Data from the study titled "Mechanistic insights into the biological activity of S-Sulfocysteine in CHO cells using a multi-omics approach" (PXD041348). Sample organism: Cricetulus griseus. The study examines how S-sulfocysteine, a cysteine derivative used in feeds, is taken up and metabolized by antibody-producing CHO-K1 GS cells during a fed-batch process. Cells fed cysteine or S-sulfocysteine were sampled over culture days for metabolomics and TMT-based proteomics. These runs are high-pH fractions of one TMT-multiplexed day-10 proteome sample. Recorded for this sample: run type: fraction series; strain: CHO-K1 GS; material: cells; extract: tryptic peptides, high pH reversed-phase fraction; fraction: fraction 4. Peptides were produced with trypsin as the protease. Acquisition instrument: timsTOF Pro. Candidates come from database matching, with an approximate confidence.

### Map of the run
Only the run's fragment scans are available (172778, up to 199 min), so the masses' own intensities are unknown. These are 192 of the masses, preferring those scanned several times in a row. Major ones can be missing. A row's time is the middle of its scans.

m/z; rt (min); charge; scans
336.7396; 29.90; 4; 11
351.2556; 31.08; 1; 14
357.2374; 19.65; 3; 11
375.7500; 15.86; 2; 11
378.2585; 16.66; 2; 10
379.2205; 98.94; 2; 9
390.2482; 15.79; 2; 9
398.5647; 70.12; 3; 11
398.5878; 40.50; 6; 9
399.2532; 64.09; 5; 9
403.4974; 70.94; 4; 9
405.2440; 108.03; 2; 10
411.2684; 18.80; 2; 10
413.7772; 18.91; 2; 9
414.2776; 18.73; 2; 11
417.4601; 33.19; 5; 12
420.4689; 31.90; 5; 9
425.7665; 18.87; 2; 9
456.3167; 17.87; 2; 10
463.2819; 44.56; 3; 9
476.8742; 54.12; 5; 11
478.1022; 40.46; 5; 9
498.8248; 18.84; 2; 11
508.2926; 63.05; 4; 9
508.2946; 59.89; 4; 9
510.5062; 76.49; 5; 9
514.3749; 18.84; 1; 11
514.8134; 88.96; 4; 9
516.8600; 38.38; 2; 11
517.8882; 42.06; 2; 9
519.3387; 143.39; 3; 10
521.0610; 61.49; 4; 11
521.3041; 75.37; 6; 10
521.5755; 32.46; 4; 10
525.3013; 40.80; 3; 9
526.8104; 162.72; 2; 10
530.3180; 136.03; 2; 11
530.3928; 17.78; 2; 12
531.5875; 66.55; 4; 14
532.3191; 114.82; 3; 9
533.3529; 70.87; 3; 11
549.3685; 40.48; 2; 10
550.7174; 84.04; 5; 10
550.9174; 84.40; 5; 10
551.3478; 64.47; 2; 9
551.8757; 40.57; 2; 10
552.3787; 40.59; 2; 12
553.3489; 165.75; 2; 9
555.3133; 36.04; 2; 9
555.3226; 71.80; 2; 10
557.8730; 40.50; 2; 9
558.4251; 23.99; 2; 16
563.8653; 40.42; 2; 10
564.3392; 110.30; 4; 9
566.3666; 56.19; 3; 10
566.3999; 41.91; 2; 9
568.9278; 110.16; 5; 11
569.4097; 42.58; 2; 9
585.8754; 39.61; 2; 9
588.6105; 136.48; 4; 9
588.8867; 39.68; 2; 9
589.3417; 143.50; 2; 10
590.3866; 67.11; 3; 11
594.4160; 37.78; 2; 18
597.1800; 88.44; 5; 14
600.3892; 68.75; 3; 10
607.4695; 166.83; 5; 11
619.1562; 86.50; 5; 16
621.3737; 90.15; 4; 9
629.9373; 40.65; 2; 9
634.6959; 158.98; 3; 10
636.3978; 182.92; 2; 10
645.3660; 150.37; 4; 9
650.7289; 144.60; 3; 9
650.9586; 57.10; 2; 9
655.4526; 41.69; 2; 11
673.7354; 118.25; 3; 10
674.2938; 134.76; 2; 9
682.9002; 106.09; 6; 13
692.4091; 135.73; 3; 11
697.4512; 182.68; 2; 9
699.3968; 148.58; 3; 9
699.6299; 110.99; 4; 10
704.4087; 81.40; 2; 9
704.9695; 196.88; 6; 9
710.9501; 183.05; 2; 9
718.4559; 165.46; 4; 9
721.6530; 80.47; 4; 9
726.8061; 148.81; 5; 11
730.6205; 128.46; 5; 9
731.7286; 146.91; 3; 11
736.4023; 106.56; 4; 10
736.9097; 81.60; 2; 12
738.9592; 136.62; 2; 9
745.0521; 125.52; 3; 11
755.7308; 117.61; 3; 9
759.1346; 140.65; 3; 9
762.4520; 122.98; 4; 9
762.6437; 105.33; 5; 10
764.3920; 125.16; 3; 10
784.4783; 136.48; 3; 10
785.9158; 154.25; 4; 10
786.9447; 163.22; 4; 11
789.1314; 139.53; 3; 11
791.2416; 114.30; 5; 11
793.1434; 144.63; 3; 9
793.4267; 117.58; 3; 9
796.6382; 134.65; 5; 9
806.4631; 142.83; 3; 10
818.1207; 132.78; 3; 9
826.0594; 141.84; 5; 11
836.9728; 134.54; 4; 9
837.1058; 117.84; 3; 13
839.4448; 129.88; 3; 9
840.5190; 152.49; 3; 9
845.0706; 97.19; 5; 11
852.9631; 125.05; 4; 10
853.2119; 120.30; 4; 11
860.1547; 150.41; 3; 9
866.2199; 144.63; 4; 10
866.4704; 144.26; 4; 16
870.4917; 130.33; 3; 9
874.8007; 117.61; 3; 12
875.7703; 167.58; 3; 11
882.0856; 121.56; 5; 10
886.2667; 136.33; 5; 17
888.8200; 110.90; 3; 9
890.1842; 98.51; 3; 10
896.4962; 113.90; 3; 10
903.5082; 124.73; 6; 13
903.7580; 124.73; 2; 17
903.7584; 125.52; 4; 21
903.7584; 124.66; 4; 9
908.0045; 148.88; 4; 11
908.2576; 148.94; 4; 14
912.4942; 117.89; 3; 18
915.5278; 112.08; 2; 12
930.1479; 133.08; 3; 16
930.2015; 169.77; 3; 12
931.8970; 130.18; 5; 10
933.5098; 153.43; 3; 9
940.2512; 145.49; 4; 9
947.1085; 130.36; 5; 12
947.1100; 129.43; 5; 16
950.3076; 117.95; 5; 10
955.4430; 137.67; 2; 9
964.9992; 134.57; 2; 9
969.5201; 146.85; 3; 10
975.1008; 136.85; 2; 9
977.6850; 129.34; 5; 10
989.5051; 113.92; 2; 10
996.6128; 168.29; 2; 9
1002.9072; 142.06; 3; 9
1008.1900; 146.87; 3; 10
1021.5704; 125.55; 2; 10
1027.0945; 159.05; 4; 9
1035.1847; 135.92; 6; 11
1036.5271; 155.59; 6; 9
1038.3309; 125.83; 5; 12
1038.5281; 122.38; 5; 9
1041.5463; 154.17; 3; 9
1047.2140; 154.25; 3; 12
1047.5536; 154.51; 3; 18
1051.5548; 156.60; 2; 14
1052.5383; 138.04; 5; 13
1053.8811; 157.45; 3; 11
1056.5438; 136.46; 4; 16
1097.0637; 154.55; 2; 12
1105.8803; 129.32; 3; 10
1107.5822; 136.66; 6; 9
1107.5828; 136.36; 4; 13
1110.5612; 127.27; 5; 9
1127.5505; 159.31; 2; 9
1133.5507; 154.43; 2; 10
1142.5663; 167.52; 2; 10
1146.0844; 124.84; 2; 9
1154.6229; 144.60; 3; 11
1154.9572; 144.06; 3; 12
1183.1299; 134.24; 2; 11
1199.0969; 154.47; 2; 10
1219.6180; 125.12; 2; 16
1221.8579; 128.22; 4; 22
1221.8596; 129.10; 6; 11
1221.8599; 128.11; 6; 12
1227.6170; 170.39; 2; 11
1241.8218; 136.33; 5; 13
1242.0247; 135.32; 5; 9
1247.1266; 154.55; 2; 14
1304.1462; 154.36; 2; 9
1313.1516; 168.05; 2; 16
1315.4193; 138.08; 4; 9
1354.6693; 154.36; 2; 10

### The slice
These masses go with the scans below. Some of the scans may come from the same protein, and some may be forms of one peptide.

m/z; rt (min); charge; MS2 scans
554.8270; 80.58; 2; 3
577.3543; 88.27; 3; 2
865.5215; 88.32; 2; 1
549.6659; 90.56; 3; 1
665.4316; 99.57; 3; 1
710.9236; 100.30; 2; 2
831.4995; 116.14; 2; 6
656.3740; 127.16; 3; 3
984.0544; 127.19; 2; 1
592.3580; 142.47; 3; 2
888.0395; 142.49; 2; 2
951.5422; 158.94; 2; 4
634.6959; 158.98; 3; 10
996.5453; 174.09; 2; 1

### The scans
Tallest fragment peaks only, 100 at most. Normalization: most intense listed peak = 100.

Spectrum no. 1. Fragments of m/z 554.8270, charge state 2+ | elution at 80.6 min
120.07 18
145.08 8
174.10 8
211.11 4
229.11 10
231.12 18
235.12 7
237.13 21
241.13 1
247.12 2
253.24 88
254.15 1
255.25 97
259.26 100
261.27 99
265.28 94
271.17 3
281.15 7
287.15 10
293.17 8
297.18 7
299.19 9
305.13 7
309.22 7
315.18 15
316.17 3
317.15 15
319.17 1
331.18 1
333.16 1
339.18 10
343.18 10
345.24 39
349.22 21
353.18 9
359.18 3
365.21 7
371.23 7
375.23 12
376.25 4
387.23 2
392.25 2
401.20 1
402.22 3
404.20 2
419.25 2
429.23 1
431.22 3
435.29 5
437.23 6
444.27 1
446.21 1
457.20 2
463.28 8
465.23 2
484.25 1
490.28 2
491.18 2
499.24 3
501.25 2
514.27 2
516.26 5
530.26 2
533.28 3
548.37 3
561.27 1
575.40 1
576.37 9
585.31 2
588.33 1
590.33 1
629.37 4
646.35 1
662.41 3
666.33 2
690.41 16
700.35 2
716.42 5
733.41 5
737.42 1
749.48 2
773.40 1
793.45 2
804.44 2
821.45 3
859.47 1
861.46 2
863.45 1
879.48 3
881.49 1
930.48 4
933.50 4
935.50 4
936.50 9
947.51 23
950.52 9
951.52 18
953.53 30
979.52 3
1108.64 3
Identified fragments:
- 419.25: y3 +MLR
- 533.28: y4 +N
- 733.41: y6 +SI
- 376.25: b1 +(tmtpro)-A
- 463.28: b2 +S
- 576.37: b3 +I
- 690.41: b4 +N
- 821.45: b5 +M
- 402.22: y3-NH3
- 516.26: y4-NH3
- 315.18: y5-NH3++
- 804.44: b5-NH3
- 435.29: a2
- 548.37: a3
- 1108.64: parent
Proposed peptide: (tmtpro)-ASINMLR
Confidence in the match: probable, 90%
Source protein: Large ribosomal subunit protein uL30 (Rpl7, A0A8C2QMC9)

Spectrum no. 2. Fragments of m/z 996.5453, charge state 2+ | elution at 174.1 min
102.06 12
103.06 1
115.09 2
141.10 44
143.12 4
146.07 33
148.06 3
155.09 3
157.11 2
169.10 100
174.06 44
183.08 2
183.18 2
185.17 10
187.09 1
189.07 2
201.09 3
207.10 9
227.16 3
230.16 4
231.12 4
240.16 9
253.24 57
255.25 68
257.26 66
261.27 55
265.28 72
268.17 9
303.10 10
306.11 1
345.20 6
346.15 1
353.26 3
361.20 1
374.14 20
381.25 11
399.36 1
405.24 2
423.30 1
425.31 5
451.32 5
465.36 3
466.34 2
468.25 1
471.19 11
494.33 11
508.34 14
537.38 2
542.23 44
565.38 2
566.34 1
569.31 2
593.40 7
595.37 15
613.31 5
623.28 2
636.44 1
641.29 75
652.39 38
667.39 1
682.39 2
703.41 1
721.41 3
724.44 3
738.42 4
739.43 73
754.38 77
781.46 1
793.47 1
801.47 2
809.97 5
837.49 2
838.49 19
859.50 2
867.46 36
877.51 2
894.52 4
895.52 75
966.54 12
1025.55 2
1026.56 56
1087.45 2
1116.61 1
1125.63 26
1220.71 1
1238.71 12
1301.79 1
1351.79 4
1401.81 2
Identified fragments:
- 451.32: y1 +K(tmtpro)
- 508.34: y2 +G
- 595.37: y3 +S
- 652.39: y4 +G
- 739.43: y5 +S
- 838.49: y6 +V
- 895.52: y7 +G
- 1026.56: y8 +M
- 1125.63: y9 +V
- 1238.71: y10 +L
- 1351.79: y11 +L
- 809.97: y14++ +PAV
- 174.06: b1 +(ac)-M
- 303.10: b2 +E
- 374.14: b3 +A
- 471.19: b4 +P
- 542.23: b5 +A
- 641.29: b6 +V
- 754.38: b7 +L
- 867.46: b8 +L
- 966.54: b9 +V
- 721.41: y5-H2O
- 877.51: y7-H2O
- 1220.71: y10-H2O
- 801.47: y14-NH3++
- 623.28: b6-H2O
- 146.07: a1
- 613.31: a6
- 141.10: AP-CO internal
- 169.10: AP internal
- 183.08: EA-H2O internal
- 201.09: EA internal
- 231.12: VM internal
- 268.17: PAV internal
- 381.25: PAVL internal
- 425.31: VLLV internal
- 494.33: PAVLL internal
- 593.40: PAVLLV internal
- 102.06: Imm-E
Proposed peptide: (ac)-MEAPAVLLVMGVSGSGK(tmtpro)
Confidence in the match: secure, 99%
Source protein: Gluconokinase (LOC103158792, A0A9J7GXJ3)

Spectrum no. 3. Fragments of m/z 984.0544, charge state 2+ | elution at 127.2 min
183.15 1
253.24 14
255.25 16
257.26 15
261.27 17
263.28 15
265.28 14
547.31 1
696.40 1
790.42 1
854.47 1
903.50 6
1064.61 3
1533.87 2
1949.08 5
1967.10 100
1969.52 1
Identified fragments:
- 696.40: y3 +MNK(tmtpro)
- 854.47: y5 +SA
- 1064.61: y7 +PI
- 547.31: b2 +(tmtpro)-QN
- 790.42: b4 +GW
- 903.50: b5 +L
- 1967.10: parent
Proposed peptide: (tmtpro)-QNGWLPISAMNK(tmtpro)
Confidence in the match: probable, 90%
Source protein: NADH dehydrogenase [ubiquinone] flavoprotein 2, mitochondrial (Ndufv2, A0A061IGZ4)

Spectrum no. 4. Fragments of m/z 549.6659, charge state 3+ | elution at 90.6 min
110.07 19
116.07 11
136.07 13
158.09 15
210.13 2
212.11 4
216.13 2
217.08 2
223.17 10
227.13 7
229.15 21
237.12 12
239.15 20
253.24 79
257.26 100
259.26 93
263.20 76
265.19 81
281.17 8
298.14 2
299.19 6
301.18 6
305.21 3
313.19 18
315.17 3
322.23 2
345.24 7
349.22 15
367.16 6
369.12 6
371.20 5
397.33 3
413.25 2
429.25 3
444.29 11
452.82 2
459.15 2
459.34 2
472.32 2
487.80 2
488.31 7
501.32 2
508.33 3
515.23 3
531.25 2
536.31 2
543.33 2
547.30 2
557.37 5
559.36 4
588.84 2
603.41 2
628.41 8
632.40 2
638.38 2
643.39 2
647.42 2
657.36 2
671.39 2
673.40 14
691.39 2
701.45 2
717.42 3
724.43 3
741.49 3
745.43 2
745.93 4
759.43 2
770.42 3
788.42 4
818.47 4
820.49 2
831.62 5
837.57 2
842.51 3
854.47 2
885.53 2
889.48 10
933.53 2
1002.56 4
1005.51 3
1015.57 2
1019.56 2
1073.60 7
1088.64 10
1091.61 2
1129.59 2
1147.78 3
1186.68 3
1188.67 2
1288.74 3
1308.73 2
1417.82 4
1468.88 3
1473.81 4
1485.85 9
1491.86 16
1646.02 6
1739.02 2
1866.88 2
Identified fragments:
- 472.32: y4
- 559.36: y5 +S
- 673.40: y6 +N
- 788.42: y7 +D
- 889.48: y8 +T
- 1002.56: y9 +L
- 1073.60: y10 +A
- 1186.68: y11 +I
- 487.80: b6++
- 1088.64: b7 +N
- 1288.74: b9 +SL
- 158.09: y1-NH3
- 770.42: y7-H2O
- 557.37: b2-NH3
- 628.41: b3-NH3
- 741.49: b4-NH3
- 536.31: b7-NH3++
Proposed peptide: (tmtpro)-RIALTDNSLIAR
Confidence in the match: probable, 90%
Source protein: Large ribosomal subunit protein uL30 (Rpl7, A0A8C2QMC9)

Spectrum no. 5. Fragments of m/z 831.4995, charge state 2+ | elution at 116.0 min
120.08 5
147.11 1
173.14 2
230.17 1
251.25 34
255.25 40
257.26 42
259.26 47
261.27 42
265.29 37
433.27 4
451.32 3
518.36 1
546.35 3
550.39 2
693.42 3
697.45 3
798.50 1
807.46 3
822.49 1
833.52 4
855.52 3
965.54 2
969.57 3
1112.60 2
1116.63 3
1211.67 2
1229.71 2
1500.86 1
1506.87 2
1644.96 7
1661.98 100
Identified fragments:
- 451.32: y1 +K(tmtpro)
- 550.39: y2 +V
- 697.45: y3 +F
- 798.50: y4 +T
- 855.52: y5 +G
- 969.57: y6 +N
- 1116.63: y7 +F
- 1229.71: y8 +I
- 433.27: b1 +(tmtpro)-Q
- 546.35: b2 +I
- 693.42: b3 +F
- 807.46: b4 +N
- 965.54: b6 +GT
- 1112.60: b7 +F
- 1211.67: b8 +V
- 518.36: a2
- 822.49: parent-H2O++
- 1661.98: parent
- 120.08: Imm-F
Proposed peptide: (tmtpro)-QIFNGTFVK(tmtpro)
Confidence in the match: probable, 90%
Source protein: Large ribosomal subunit protein uL30 (Rpl7, A0A8C2QMC9)

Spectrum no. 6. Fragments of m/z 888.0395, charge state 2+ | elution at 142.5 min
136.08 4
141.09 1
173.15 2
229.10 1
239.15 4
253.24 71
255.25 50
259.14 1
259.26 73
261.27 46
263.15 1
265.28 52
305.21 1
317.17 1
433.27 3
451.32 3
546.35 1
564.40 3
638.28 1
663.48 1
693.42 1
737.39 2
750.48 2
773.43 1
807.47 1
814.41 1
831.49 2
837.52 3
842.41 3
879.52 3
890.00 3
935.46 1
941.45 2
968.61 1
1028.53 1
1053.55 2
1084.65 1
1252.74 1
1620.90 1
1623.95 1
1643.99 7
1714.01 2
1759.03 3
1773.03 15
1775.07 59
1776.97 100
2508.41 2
Against scan 5, the neutral mass is about 113.08 Da heavier. Shared peaks include scan 5's b1, b2, b3 and b4. Moved by the same mass: scan 5's y1 to 564.40 (y2 here), y2 to 663.48 (y3 here), y5 to 968.61 (y6 here).
Identified fragments:
- 564.40: y2 +K(tmtpro)L
- 663.48: y3 +V
- 968.61: y6 +GTF
- 433.27: b1 +(tmtpro)-Q
- 546.35: b2 +I
- 693.42: b3 +F
- 807.47: b4 +N
- 1643.99: b9
- 879.52: parent-NH3++
- 1775.07: parent
Proposed peptide: (tmtpro)-QIFNGTFVK(tmtpro)L
Confidence in the match: probable, 90%
Source protein: Large ribosomal subunit protein uL30 (Rpl7, A0A8C2QMC9)

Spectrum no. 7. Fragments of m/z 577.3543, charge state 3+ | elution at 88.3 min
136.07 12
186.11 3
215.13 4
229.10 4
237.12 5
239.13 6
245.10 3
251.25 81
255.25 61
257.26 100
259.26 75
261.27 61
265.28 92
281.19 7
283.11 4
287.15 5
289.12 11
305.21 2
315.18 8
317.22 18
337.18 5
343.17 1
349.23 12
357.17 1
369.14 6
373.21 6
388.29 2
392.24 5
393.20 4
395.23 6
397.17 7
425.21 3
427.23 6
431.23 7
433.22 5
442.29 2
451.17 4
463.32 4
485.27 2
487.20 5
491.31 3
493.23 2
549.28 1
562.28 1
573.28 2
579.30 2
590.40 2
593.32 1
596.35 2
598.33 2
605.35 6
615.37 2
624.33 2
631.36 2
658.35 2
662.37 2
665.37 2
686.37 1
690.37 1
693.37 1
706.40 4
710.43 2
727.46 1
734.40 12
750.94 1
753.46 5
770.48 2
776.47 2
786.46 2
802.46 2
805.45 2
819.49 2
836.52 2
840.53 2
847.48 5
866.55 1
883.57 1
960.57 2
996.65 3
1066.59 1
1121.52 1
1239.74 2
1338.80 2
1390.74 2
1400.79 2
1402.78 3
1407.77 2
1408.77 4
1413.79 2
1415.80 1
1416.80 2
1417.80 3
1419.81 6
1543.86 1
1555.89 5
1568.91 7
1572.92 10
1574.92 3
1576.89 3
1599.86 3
Identified fragments:
- 770.48: y3 +YK(tmtpro)R
- 883.57: y4 +I
- 442.29: y4++
- 996.65: y5 +L
- 1239.74: y7 +NE
- 1338.80: y8 +V
- 392.24: b1 +(tmtpro)-S
- 491.31: b2 +V
- 605.35: b3 +N
- 734.40: b4 +E
- 847.48: b5 +L
- 960.57: b6 +I
- 590.40: y2-NH3
- 753.46: y3-NH3
- 463.32: a2
- 706.40: a4
- 136.07: Imm-Y
- 305.21: tag ion
Proposed peptide: (tmtpro)-SVNELIYK(tmtpro)R
Confidence in the match: probable, 90%
Source protein: Large ribosomal subunit protein uL30 (Rpl7, A0A8C2QMC9)

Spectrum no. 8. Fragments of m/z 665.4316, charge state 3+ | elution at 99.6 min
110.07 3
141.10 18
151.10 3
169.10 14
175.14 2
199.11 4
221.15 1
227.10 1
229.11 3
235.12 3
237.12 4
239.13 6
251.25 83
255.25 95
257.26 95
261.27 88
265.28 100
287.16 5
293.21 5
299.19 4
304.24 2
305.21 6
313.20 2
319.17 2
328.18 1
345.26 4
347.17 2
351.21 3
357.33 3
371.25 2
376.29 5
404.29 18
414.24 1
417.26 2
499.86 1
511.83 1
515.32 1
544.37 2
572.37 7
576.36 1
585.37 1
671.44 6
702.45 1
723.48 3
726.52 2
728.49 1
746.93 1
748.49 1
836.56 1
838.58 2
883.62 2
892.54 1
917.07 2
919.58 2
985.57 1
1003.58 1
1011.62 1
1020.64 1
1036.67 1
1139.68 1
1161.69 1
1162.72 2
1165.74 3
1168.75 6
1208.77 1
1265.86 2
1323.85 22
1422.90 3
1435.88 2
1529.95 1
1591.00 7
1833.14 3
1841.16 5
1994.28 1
Identified fragments:
- 883.62: y2 +K(tmtpro)K(tmtpro)
- 1323.85: y6
- 1422.90: y7 +V
- 1591.00: y9 +PA
- 404.29: b1 +(tmtpro)-V
- 572.37: b3 +PA
- 671.44: b4 +V
- 1208.77: y5-H2O
- 376.29: a1
- 544.37: a3
- 1994.28: parent
- 305.21: tag ion
Proposed peptide: (tmtpro)-VPAVPETLK(tmtpro)K(tmtpro)
Confidence in the match: probable, 90%
Source protein: Large ribosomal subunit protein uL30 (Rpl7, A0A8C2QMC9)

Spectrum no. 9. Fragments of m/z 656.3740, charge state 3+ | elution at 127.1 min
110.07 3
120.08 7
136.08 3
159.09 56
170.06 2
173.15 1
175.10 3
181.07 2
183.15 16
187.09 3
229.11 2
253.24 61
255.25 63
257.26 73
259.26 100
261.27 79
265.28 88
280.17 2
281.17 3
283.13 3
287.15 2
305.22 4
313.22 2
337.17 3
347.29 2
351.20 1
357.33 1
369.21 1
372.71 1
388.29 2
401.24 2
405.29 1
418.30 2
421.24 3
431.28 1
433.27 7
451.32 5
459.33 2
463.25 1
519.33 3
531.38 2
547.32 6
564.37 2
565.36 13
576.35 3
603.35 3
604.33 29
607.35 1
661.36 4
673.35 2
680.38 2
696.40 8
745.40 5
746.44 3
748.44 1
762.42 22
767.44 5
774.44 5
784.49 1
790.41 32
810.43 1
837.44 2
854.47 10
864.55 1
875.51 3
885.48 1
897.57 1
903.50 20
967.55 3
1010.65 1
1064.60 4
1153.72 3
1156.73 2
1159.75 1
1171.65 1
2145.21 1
Same neutral mass as scan 3, at another charge and at about the same time. The peaks in common include that scan's b2, b4, b5, y3, y5 and y7.
Identified fragments:
- 451.32: y1 +K(tmtpro)
- 565.36: y2 +N
- 696.40: y3 +M
- 767.44: y4 +A
- 854.47: y5 +S
- 967.55: y6 +I
- 1064.60: y7 +P
- 433.27: b1 +(tmtpro)-Q
- 547.32: b2 +N
- 604.33: b3 +G
- 790.41: b4 +W
- 903.50: b5 +L
- 837.44: y5-NH3
- 885.48: b5-H2O
- 576.35: a3
- 762.42: a4
- 875.51: a5
- 369.21: PISA internal
- 159.09: Imm-W
- 305.22: tag ion
Proposed peptide: (tmtpro)-QNGWLPISAMNK(tmtpro)
Confidence in the match: secure, 99%
Source protein: NADH dehydrogenase [ubiquinone] flavoprotein 2, mitochondrial (Ndufv2, A0A061IGZ4)

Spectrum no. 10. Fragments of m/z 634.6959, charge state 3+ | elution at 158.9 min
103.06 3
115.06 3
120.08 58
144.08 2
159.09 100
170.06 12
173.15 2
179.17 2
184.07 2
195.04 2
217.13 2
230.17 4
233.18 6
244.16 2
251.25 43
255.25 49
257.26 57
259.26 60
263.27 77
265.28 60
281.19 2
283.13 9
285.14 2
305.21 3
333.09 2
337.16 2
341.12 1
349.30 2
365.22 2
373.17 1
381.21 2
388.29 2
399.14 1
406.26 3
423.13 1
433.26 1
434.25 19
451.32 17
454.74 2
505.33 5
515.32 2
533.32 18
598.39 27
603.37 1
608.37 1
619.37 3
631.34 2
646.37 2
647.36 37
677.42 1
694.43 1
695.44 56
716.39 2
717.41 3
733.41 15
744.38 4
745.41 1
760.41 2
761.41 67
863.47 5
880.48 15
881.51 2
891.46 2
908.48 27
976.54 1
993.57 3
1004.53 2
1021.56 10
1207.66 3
Identified fragments:
- 451.32: y1 +K(tmtpro)
- 598.39: y2 +F
- 695.44: y3 +P
- 881.51: y4 +W
- 434.25: b1 +(tmtpro)-E
- 533.32: b2 +V
- 647.36: b3 +N
- 761.41: b4 +N
- 908.48: b5 +F
- 1021.56: b6 +L
- 677.42: y3-H2O
- 515.32: b2-H2O
- 744.38: b4-NH3
- 891.46: b5-NH3
- 1004.53: b6-NH3
- 406.26: a1
- 505.33: a2
- 619.37: a3
- 733.41: a4
- 880.48: a5
- 993.57: a6
- 120.08: Imm-F
- 159.09: Imm-W
- 305.21: tag ion
Proposed peptide: (tmtpro)-EVNNFLWPFK(tmtpro)
Confidence in the match: secure, 99%
Source protein: Large ribosomal subunit protein uL30 (Rpl7, A0A8C2QMC9)

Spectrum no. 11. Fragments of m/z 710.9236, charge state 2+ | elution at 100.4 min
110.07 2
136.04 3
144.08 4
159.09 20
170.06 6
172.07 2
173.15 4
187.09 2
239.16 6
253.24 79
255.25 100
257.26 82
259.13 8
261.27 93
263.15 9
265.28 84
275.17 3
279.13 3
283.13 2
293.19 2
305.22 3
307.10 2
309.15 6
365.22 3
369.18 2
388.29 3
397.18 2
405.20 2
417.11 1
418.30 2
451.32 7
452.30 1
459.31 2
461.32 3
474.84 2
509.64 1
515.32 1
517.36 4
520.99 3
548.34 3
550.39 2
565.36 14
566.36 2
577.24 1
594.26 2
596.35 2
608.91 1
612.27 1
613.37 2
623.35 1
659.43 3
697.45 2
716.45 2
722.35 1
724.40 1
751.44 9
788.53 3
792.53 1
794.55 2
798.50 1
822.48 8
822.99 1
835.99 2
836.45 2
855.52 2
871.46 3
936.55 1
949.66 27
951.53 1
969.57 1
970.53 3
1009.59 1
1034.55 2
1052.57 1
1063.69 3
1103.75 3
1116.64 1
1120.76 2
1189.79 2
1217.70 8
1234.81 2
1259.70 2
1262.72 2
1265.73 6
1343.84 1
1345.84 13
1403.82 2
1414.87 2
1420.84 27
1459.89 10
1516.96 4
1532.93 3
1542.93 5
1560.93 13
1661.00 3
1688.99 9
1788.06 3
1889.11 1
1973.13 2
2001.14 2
Relative to scan 5, this peptide measures about 241.15 Da lighter. Recurring here: scan 5's y1, y2, y3, y4, y5 and y6. Shifted by that mass: that scan's b6 to 724.40 (b4 here), b7 to 871.46 (b5 here), b8 to 970.53 (b6 here).
Identified fragments:
- 451.32: y1 +K(tmtpro)
- 550.39: y2 +V
- 697.45: y3 +F
- 798.50: y4 +T
- 855.52: y5 +G
- 969.57: y6 +N
- 623.35: b3 +(tmtpro)-FNG
- 724.40: b4 +T
- 871.46: b5 +F
- 970.53: b6 +V
- 1420.84: parent
- 305.22: tag ion
Proposed peptide: (tmtpro)-FNGTFVK(tmtpro)
Confidence in the match: probable, 85%
Source protein: Large ribosomal subunit protein uL30 (Rpl7, A0A8C2QMC9)

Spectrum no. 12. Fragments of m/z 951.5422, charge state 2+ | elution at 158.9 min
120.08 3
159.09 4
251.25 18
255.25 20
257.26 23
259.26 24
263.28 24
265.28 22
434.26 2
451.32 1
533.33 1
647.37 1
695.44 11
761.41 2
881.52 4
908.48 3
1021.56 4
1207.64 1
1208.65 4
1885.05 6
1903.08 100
Same neutral mass as scan 10, at another charge and at about the same time. Shared peaks include scan 10's b2, b3, b4, b5, b6, y1, y3 and y4.
Identified fragments:
- 451.32: y1 +K(tmtpro)
- 695.44: y3 +PF
- 881.52: y4 +W
- 434.26: b1 +(tmtpro)-E
- 533.33: b2 +V
- 647.37: b3 +N
- 761.41: b4 +N
- 908.48: b5 +F
- 1021.56: b6 +L
- 1207.64: b7 +W
- 120.08: Imm-F
- 159.09: Imm-W
Proposed peptide: (tmtpro)-EVNNFLWPFK(tmtpro)
Confidence in the match: probable, 90%
Source protein: Large ribosomal subunit protein uL30 (Rpl7, A0A8C2QMC9)

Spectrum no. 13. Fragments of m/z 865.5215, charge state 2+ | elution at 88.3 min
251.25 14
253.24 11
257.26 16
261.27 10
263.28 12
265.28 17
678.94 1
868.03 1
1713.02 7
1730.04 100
Identified fragments:
- 1730.04: parent
Proposed peptide: (tmtpro)-SVNELIYK(tmtpro)R
Confidence in the match: uncertain, 60%
Source protein: Large ribosomal subunit protein uL30 (Rpl7, A0A8C2QMC9), if the peptide is right

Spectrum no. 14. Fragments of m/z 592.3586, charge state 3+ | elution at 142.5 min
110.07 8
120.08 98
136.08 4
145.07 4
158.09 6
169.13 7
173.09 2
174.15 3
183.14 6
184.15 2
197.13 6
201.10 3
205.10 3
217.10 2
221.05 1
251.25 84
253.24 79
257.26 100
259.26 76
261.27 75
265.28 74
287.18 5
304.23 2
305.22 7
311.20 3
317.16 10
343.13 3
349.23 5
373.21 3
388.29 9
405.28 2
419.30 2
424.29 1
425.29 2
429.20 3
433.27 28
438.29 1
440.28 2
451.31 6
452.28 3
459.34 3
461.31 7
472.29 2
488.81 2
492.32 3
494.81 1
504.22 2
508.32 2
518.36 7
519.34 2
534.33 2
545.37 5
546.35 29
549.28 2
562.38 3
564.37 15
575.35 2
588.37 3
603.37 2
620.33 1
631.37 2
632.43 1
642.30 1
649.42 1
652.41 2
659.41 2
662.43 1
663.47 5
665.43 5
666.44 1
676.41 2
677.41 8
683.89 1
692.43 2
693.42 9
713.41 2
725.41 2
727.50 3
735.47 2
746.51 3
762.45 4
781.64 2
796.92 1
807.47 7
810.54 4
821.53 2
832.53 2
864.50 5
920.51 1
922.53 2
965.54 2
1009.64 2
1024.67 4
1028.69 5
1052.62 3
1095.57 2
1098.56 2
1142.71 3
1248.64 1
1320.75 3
Same neutral mass as scan 6, in a different charge state and at about the same time. Recurring here: scan 6's b1, b2, b3, b4 and y3.
Identified fragments:
- 663.47: y3 +VK(tmtpro)L
- 810.54: y4 +F
- 433.27: b1 +(tmtpro)-Q
- 546.35: b2 +I
- 693.42: b3 +F
- 807.47: b4 +N
- 864.50: b5 +G
- 965.54: b6 +T
- 676.41: b3-NH3
- 1095.57: b7-NH3
- 405.28: a1
- 518.36: a2
- 665.43: a3
- 120.08: Imm-F
- 305.22: tag ion
Proposed peptide: (tmtpro)-QIFNGTFVK(tmtpro)L
Confidence in the match: favoured, 75%
Source protein: Large ribosomal subunit protein uL30 (Rpl7, A0A8C2QMC9), if the peptide is right

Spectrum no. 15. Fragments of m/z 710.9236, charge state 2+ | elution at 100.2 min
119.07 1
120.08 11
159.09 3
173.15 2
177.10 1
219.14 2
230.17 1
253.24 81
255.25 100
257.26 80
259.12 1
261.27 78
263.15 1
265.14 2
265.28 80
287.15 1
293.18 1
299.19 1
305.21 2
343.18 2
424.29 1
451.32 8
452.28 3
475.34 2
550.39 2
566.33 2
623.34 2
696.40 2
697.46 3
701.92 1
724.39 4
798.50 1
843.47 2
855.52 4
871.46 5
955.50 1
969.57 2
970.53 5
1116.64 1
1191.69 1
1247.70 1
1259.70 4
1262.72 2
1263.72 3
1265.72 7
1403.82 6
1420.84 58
The same precursor as scan 11 and at about the same time. Shared peaks include scan 11's b5, b6, y1, y2, y3, y4, y5 and y6.
Identified fragments:
- 451.32: y1 +K(tmtpro)
- 550.39: y2 +V
- 697.46: y3 +F
- 798.50: y4 +T
- 855.52: y5 +G
- 969.57: y6 +N
- 452.28: b1 +(tmtpro)-F
- 566.33: b2 +N
- 623.34: b3 +G
- 724.39: b4 +T
- 871.46: b5 +F
- 970.53: b6 +V
- 424.29: a1
- 696.40: a4
- 843.47: a5
- 701.92: parent-H2O++
- 1420.84: parent
- 120.08: Imm-F
- 305.21: tag ion
Proposed peptide: (tmtpro)-FNGTFVK(tmtpro)
Confidence in the match: probable, 90%
Source protein: Large ribosomal subunit protein uL30 (Rpl7, A0A8C2QMC9)

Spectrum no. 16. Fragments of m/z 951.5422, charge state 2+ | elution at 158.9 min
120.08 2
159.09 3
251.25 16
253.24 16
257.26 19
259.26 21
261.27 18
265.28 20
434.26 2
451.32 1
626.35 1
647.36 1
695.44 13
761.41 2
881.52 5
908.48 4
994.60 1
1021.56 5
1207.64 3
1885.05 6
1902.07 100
Same precursor as scan 12 and at about the same time. The peaks in common include that scan's b3, b4, b5, b6, b7, y1, y3 and y4.
Identified fragments:
- 451.32: y1 +K(tmtpro)
- 695.44: y3 +PF
- 881.52: y4 +W
- 994.60: y5 +L
- 434.26: b1 +(tmtpro)-E
- 647.36: b3 +VN
- 761.41: b4 +N
- 908.48: b5 +F
- 1021.56: b6 +L
- 1207.64: b7 +W
- 1902.07: parent
- 120.08: Imm-F
- 159.09: Imm-W
Proposed peptide: (tmtpro)-EVNNFLWPFK(tmtpro)
Confidence in the match: secure, 99%
Source protein: Large ribosomal subunit protein uL30 (Rpl7, A0A8C2QMC9)

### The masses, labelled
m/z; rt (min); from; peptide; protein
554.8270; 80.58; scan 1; (tmtpro)-ASINMLR; Rpl7
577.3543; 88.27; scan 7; (tmtpro)-SVNELIYK(tmtpro)R; Rpl7
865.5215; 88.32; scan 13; (tmtpro)-SVNELIYK(tmtpro)R (uncertain); Rpl7, if the peptide is right
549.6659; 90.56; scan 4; (tmtpro)-RIALTDNSLIAR; Rpl7
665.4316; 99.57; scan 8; (tmtpro)-VPAVPETLK(tmtpro)K(tmtpro); Rpl7
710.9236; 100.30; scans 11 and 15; (tmtpro)-FNGTFVK(tmtpro); Rpl7
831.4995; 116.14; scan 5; (tmtpro)-QIFNGTFVK(tmtpro); Rpl7
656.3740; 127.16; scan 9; (tmtpro)-QNGWLPISAMNK(tmtpro); Ndufv2
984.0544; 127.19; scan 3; (tmtpro)-QNGWLPISAMNK(tmtpro); Ndufv2
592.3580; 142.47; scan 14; (tmtpro)-QIFNGTFVK(tmtpro)L (uncertain); Rpl7, if the peptide is right
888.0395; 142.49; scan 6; (tmtpro)-QIFNGTFVK(tmtpro)L; Rpl7
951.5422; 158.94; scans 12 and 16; (tmtpro)-EVNNFLWPFK(tmtpro); Rpl7
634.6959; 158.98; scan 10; (tmtpro)-EVNNFLWPFK(tmtpro); Rpl7
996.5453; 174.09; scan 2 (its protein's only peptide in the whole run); (ac)-MEAPAVLLVMGVSGSGK(tmtpro); Gluconokinase (A0A9J7GXJ3) (rests on one peptide)

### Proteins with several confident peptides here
- Scans 1, 4, 5, 6, 7, 8, 10, 11, 12, 15 and 16: 8 peptides of Large ribosomal subunit protein uL30 (Rpl7, A0A8C2QMC9). These scans cover residues 11-20, 116-125, 128-134, 149-157, 166-177 and 203-212 of its 248 residues. Scans 13 and 14 may belong here too.